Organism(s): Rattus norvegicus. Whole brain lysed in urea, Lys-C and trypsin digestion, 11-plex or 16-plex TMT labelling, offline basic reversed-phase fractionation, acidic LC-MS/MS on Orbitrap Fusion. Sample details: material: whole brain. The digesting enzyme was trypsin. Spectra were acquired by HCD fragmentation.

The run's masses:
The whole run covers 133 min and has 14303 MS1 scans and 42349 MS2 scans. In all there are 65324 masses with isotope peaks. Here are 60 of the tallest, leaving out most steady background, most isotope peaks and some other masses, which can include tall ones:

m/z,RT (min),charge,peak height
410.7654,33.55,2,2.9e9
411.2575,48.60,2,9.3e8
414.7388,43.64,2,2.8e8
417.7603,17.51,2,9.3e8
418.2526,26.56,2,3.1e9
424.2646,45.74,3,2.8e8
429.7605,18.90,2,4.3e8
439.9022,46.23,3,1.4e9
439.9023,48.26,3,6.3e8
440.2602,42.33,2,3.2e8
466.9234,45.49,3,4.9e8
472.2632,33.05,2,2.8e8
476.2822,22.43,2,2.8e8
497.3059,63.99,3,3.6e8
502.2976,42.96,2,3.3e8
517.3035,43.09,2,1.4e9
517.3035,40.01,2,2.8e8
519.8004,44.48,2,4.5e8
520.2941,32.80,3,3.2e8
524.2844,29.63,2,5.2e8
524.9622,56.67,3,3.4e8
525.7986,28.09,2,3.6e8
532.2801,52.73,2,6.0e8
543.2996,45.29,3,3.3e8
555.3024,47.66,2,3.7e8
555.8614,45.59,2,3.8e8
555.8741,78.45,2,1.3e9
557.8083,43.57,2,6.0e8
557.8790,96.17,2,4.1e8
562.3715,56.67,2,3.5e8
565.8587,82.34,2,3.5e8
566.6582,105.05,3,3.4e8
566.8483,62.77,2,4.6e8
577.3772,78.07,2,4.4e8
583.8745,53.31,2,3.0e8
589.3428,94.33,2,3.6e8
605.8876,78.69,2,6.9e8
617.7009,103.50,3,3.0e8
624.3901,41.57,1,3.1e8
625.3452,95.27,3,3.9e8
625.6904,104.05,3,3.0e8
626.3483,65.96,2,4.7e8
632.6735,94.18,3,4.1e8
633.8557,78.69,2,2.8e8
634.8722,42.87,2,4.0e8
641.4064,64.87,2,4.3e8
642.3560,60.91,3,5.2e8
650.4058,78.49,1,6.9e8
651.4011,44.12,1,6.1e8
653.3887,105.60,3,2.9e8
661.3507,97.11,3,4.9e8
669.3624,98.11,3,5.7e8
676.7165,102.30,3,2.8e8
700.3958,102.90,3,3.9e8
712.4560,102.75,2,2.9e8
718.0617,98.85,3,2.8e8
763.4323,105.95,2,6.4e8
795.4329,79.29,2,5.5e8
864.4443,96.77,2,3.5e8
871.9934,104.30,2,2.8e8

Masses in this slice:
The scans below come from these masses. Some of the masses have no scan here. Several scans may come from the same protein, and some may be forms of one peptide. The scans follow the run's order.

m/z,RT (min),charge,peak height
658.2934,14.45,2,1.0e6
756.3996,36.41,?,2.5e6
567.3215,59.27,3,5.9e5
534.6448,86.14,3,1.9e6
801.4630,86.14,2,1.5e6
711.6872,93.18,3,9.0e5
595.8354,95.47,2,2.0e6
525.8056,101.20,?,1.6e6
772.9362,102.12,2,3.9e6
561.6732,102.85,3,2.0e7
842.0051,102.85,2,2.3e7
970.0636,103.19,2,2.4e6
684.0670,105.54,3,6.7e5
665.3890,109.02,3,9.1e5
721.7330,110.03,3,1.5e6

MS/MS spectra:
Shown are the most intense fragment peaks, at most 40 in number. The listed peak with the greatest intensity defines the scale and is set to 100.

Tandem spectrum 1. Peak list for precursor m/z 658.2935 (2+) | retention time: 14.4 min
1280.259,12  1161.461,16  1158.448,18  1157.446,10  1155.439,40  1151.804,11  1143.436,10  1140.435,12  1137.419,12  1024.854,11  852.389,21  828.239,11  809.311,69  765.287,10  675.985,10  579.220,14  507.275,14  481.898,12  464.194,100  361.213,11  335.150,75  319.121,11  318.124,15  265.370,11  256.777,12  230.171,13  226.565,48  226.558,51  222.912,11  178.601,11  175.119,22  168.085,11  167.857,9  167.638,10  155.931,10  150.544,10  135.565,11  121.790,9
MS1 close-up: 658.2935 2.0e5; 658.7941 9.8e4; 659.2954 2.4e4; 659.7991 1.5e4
Leading candidate: [+304.2071]-SDTEDEC[+57.0215]R (confidence 98%)
Protein: Phosphatidylinositol 4-kinase alpha (Pi4ka, O08662)
Matched peaks: 175.119 (y_1), 335.150 (y_2), 464.194 (y_3), 579.220 (y_4), 809.311 (y_6), 507.275 (b_2), 852.389 (b_5), 318.124 (y_2-NH3)

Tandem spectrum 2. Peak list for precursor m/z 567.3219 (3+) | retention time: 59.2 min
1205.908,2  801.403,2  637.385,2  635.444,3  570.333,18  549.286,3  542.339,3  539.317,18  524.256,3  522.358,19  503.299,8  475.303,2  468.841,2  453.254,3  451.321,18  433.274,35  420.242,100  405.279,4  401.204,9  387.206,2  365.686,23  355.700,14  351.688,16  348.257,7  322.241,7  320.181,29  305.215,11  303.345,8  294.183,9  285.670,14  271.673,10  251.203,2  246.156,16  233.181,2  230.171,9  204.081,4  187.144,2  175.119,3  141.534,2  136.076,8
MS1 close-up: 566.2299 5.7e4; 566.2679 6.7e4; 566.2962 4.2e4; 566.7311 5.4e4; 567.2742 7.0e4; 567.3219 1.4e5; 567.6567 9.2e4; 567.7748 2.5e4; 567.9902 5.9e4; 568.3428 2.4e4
Leading candidate: [+304.2071]-QHC[+57.0215]AYTIAK[+304.2071] (confidence 95%)
Protein: Hydroxysteroid dehydrogenase-like protein 2 (Hsdl2, Q4V8F9)
Matched peaks: 451.321 (y_1), 522.358 (y_2), 635.444 (y_3), 433.274 (b_1), 570.333 (b_2), 285.670 (b_2++), 365.686 (b_3++), 801.403 (b_4), 401.204 (b_4++), 524.256 (b_6-H2O++), 405.279 (a_1), 542.339 (a_2), 136.076 (imm(Y)), 305.215 (tag ion)

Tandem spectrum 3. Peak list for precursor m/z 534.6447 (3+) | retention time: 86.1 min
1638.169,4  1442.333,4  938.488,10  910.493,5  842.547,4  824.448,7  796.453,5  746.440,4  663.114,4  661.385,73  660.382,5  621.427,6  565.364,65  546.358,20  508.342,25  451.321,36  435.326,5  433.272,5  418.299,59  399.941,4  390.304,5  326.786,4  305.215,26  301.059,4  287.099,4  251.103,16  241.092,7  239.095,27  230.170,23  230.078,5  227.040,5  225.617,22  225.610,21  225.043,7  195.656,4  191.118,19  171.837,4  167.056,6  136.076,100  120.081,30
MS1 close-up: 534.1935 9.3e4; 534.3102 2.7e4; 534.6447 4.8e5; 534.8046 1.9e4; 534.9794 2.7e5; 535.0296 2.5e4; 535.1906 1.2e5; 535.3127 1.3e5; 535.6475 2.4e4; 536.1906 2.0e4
Leading candidate: [+304.2071]-LQDYNVGGK[+304.2071] (confidence 99%)
Protein: Large proline-rich protein BAG6 (Bag6, Q6MG49)
Matched peaks: 451.321 (y_1), 508.342 (y_2), 565.364 (y_3), 418.299 (b_1), 546.358 (b_2), 661.385 (b_3), 824.448 (b_4), 938.488 (b_5), 390.304 (a_1), 796.453 (a_4), 910.493 (a_5), 136.076 (imm(Y)), 305.215 (tag ion)

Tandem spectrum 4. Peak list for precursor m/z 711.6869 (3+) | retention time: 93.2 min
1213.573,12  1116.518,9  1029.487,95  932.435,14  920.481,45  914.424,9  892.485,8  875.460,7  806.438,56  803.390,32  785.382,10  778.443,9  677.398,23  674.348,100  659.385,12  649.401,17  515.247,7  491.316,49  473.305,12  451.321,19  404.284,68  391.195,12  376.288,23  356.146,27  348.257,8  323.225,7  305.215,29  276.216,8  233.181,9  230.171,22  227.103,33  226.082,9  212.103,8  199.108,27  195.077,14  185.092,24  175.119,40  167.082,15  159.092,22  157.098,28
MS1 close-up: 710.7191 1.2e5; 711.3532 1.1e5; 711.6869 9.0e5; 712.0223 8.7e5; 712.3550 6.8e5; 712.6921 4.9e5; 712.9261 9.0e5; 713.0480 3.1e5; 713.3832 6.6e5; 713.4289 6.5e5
Leading candidate: [+304.2071]-VSWENPSPEEPSVSER (confidence 99%)
Protein: Pleckstrin homology domain containing O2 (Plekho2, D3Z9K4)
Matched peaks: 175.119 (y_1), 391.195 (y_3), 674.348 (y_6), 803.390 (y_7), 932.435 (y_8), 1029.487 (y_9), 515.247 (y_9++), 1116.518 (y_10), 1213.573 (y_11), 404.284 (b_1), 491.316 (b_2), 677.398 (b_3), 806.438 (b_4), 920.481 (b_5), 785.382 (y_7-H2O), 914.424 (y_8-H2O), 473.305 (b_2-H2O), 659.385 (b_3-H2O), 376.288 (a_1), 649.401 (a_3), 778.443 (a_4), 892.485 (a_5), 157.098 (internal PS-CO), 167.082 (internal PS-H2O), 185.092 (internal PS), 199.108 (internal PE-CO), 212.103 (internal NP), 227.103 (internal PE), 356.146 (internal PEE), 159.092 (imm(W)), 305.215 (tag ion)

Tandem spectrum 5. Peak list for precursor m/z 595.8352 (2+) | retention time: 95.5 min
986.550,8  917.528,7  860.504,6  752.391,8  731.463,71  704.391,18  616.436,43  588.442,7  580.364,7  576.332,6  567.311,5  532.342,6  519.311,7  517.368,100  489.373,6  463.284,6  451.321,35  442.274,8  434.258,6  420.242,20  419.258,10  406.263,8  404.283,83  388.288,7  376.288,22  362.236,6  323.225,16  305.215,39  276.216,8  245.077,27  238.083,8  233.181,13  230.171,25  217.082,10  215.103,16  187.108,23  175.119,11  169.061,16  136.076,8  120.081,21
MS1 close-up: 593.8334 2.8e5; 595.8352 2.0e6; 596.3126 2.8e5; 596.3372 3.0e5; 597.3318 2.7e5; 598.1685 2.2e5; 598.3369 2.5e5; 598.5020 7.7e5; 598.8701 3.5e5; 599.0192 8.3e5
Leading candidate: [+304.2071]-VLVDEGSAP (confidence 95%)
Protein: Lymphocyte-specific protein 1 (Lsp1, A0A8I5ZYW3)
Matched peaks: 187.108 (y_2), 404.283 (b_1), 517.368 (b_2), 616.436 (b_3), 731.463 (b_4), 860.504 (b_5), 917.528 (b_6), 986.550 (b_7-H2O), 376.288 (a_1), 489.373 (a_2), 588.442 (a_3), 215.103 (internal VD), 217.082 (internal DE-CO), 245.077 (internal DE), 305.215 (tag ion)

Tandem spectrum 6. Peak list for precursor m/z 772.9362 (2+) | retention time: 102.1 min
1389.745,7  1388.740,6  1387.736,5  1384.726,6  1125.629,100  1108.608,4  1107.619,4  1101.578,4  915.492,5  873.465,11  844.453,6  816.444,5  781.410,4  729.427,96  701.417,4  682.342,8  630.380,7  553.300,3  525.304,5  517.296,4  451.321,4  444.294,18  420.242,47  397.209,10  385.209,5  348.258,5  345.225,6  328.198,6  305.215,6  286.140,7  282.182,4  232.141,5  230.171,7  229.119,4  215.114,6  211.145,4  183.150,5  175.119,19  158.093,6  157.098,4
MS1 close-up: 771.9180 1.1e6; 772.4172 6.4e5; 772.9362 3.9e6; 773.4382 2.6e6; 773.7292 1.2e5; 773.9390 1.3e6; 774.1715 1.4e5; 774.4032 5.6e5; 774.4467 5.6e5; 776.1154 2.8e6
Leading candidate: [+304.2071]-DPLADGVEVLGR (confidence 99%)
Protein: Membrane-associated phosphatidylinositol transfer protein 1 (Pitpnm1, Q5U2N3)
Matched peaks: 175.119 (y_1), 232.141 (y_2), 345.225 (y_3), 444.294 (y_4), 729.427 (y_7), 844.453 (y_8), 915.492 (y_9), 1125.629 (y_11), 420.242 (b_1), 517.296 (b_2), 630.380 (b_3), 701.417 (b_4), 816.444 (b_5), 873.465 (b_6), 1101.578 (b_8), 158.093 (y_1-NH3), 215.114 (y_2-NH3), 328.198 (y_3-NH3), 1107.619 (y_11-H2O), 1108.608 (y_11-NH3), 157.098 (internal GV), 183.150 (internal PL-CO), 211.145 (internal PL), 229.119 (internal VE), 282.182 (internal PLA), 286.140 (internal GVE), 385.209 (internal GVEV), 397.209 (internal PLAD), 553.300 (internal PLADGV), 305.215 (tag ion)

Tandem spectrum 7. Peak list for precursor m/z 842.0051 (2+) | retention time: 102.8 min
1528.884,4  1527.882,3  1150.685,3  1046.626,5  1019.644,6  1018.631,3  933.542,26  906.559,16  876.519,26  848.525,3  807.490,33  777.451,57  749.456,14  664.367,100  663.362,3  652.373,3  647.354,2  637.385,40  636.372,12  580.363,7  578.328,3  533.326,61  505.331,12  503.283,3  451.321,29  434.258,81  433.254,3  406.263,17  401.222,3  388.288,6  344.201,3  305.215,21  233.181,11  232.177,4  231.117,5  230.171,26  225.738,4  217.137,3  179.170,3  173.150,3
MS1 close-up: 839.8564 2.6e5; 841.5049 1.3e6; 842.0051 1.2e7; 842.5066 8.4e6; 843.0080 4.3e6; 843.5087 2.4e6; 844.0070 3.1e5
Leading candidate: [+304.2071]-EVMIVGIGEK[+304.2071] (confidence 99%)
Protein: ATP synthase F(1) complex subunit gamma, mitochondrial (Atp5f1c, P35435)
Matched peaks: 451.321 (y_1), 580.363 (y_2), 637.385 (y_3), 807.490 (y_5), 906.559 (y_6), 1019.644 (y_7), 1150.685 (y_8), 434.258 (b_1), 533.326 (b_2), 664.367 (b_3), 777.451 (b_4), 876.519 (b_5), 933.542 (b_6), 1046.626 (b_7), 406.263 (a_1), 505.331 (a_2), 636.372 (a_3), 749.456 (a_4), 848.525 (a_5), 1018.631 (a_7), 231.117 (internal VM), 344.201 (internal VMI), 401.222 (internal MIVG), 305.215 (tag ion)

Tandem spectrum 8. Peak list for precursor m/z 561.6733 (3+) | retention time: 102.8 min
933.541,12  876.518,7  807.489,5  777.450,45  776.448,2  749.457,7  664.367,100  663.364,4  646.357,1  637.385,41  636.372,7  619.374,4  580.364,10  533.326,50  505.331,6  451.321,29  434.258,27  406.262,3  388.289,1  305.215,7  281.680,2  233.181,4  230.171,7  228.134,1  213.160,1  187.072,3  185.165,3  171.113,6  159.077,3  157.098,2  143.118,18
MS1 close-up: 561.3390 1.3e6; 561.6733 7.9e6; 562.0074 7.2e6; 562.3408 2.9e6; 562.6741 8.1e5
Same neutral mass as scan 7, in a different charge state and at about the same time. Recurring here: that scan's b_3, b_4, b_5, b_6, y_1, y_2, y_3 and y_5.
Leading candidate: [+304.2071]-EVMIVGIGEK[+304.2071] (confidence 99%)
Protein: ATP synthase F(1) complex subunit gamma, mitochondrial (Atp5f1c, P35435)
Matched peaks: 451.321 (y_1), 580.364 (y_2), 637.385 (y_3), 807.489 (y_5), 434.258 (b_1), 533.326 (b_2), 664.367 (b_3), 777.450 (b_4), 876.518 (b_5), 933.541 (b_6), 281.680 (y_2-H2O++), 619.374 (y_3-H2O), 646.357 (b_3-H2O), 406.262 (a_1), 505.331 (a_2), 636.372 (a_3), 749.457 (a_4), 143.118 (internal GI-CO), 157.098 (internal VG), 159.077 (internal GE-CO), 171.113 (internal GI), 185.165 (internal IV-CO), 187.072 (internal GE), 213.160 (internal IV), 228.134 (internal GIG), 305.215 (tag ion)

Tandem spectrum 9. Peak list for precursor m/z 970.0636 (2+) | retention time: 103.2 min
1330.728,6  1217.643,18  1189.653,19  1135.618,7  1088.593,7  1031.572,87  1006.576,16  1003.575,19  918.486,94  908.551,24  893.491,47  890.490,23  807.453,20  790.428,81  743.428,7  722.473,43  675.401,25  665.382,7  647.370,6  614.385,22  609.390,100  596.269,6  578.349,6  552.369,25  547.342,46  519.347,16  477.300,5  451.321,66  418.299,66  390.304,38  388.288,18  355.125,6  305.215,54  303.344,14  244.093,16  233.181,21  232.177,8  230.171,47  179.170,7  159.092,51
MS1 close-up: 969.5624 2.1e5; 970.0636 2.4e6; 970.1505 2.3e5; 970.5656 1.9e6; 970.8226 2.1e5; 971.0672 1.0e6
Leading candidate: [+304.2071]-LEQDQLWIGTK[+304.2071] (confidence 99%)
Protein: Ubiquitin domain-containing protein UBFD1 (Ubfd1, A6I8V8)
Matched peaks: 451.321 (y_1), 552.369 (y_2), 609.390 (y_3), 722.473 (y_4), 908.551 (y_5), 418.299 (b_1), 547.342 (b_2), 675.401 (b_3), 790.428 (b_4), 918.486 (b_5), 1031.572 (b_6), 1217.643 (b_7), 1330.728 (b_8), 390.304 (a_1), 519.347 (a_2), 890.490 (a_5), 1003.575 (a_6), 1189.653 (a_7), 244.093 (internal QD), 159.092 (imm(W)), 305.215 (tag ion)

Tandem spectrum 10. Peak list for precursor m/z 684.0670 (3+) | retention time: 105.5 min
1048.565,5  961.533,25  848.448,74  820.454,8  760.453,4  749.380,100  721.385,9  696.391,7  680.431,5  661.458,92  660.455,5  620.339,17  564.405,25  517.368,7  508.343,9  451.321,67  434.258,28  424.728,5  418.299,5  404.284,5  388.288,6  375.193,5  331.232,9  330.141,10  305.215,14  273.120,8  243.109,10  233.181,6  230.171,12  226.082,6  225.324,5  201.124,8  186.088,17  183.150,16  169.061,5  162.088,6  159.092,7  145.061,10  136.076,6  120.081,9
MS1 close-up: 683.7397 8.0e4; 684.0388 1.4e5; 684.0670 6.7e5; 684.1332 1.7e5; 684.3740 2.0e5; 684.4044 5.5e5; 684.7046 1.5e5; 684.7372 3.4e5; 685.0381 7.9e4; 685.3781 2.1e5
Leading candidate: [+304.2071]-EWEVLSGQGVPLK[+304.2071] (confidence 99%)
Protein: Coiled-coil domain-containing protein 141 (Ccdc141, D3ZEY0)
Matched peaks: 451.321 (y_1), 564.405 (y_2), 661.458 (y_3), 331.232 (y_3++), 434.258 (b_1), 620.339 (b_2), 749.380 (b_3), 848.448 (b_4), 961.533 (b_5), 1048.565 (b_6), 721.385 (a_3), 820.454 (a_4), 145.061 (internal SG), 186.088 (internal GQ), 201.124 (internal LS), 243.109 (internal GQG), 273.120 (internal SGQ), 330.141 (internal SGQG), 159.092 (imm(W)), 305.215 (tag ion)

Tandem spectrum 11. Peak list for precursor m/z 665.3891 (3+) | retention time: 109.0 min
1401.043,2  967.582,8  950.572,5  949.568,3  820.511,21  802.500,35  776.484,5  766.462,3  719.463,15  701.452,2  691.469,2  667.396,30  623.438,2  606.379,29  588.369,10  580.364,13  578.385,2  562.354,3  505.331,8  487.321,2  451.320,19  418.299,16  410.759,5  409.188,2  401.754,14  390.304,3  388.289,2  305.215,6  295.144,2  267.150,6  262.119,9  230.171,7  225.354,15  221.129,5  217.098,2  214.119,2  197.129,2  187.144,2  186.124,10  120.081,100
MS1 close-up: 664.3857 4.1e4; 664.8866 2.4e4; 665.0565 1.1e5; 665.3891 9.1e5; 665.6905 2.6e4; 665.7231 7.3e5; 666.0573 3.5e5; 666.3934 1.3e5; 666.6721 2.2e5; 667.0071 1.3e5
Leading candidate: [+304.2071]-ISTLTFFNVSEK[+304.2071] (confidence 99%)
Protein: Opioid-binding protein/cell adhesion molecule (Opcml, P32736)
Matched peaks: 451.320 (y_1), 580.364 (y_2), 667.396 (y_3), 766.462 (y_4), 418.299 (b_1), 505.331 (b_2), 606.379 (b_3), 719.463 (b_4), 820.511 (b_5), 967.582 (b_6), 562.354 (y_2-H2O), 487.321 (b_2-H2O), 588.369 (b_3-H2O), 701.452 (b_4-H2O), 802.500 (b_5-H2O), 949.568 (b_6-H2O), 390.304 (a_1), 578.385 (a_3), 691.469 (a_4), 186.124 (internal NV-CO), 214.119 (internal NV), 262.119 (internal FN), 267.150 (internal FF-CO), 295.144 (internal FF), 409.188 (internal FFN), 120.081 (imm(F)), 305.215 (tag ion)

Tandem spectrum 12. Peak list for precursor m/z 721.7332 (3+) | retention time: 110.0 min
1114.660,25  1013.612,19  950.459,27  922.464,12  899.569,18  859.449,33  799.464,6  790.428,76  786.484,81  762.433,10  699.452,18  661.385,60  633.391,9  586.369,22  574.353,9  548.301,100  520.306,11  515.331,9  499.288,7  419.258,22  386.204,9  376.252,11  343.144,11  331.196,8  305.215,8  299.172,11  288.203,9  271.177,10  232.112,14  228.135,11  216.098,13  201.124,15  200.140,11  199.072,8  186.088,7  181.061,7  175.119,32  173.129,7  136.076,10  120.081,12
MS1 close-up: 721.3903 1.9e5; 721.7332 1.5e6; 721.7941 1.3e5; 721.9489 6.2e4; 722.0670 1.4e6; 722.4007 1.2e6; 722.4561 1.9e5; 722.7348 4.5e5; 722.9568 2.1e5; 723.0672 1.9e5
Leading candidate: [+304.2071]-NELEC[+57.0215]VTNISLANIIR (confidence 99%)
Protein: Actin-binding protein WASF1 (Wasf1, Q5BJU7)
Matched peaks: 175.119 (y_1), 288.203 (y_2), 515.331 (y_4), 586.369 (y_5), 699.452 (y_6), 786.484 (y_7), 899.569 (y_8), 1013.612 (y_9), 1114.660 (y_10), 419.258 (b_1), 548.301 (b_2), 661.385 (b_3), 790.428 (b_4), 950.459 (b_5), 271.177 (y_2-NH3), 520.306 (a_2), 633.391 (a_3), 762.433 (a_4), 922.464 (a_5), 173.129 (internal VT-CO), 186.088 (internal AN), 200.140 (internal NI-CO), 201.124 (internal VT), 216.098 (internal TN), 228.135 (internal NI), 299.172 (internal LAN), 386.204 (internal SLAN), 305.215 (tag ion)

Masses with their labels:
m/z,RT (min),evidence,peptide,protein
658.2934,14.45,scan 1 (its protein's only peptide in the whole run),[+304.2071]-SDTEDEC[+57.0215]R,Pi4ka (rests on one peptide)
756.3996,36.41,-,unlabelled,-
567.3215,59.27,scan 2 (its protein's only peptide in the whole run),[+304.2071]-QHC[+57.0215]AYTIAK[+304.2071],Hsdl2 (rests on one peptide)
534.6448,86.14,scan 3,[+304.2071]-LQDYNVGGK[+304.2071],Bag6
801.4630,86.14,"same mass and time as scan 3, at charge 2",[+304.2071]-LQDYNVGGK[+304.2071],Bag6
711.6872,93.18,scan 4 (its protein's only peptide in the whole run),[+304.2071]-VSWENPSPEEPSVSER,Plekho2 (rests on one peptide)
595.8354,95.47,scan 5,[+304.2071]-VLVDEGSAP,Lsp1
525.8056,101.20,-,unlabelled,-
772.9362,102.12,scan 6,[+304.2071]-DPLADGVEVLGR,Pitpnm1
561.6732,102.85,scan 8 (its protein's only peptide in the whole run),[+304.2071]-EVMIVGIGEK[+304.2071],Atp5f1c (rests on one peptide)
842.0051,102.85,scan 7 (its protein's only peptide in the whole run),[+304.2071]-EVMIVGIGEK[+304.2071],Atp5f1c (rests on one peptide)
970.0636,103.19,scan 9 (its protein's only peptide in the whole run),[+304.2071]-LEQDQLWIGTK[+304.2071],Ubfd1 (rests on one peptide)
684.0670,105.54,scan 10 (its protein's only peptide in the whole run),[+304.2071]-EWEVLSGQGVPLK[+304.2071],Ccdc141 (rests on one peptide)
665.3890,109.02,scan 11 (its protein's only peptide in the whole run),[+304.2071]-ISTLTFFNVSEK[+304.2071],Opcml (rests on one peptide)
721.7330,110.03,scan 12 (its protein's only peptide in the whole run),[+304.2071]-NELEC[+57.0215]VTNISLANIIR,Wasf1 (rests on one peptide)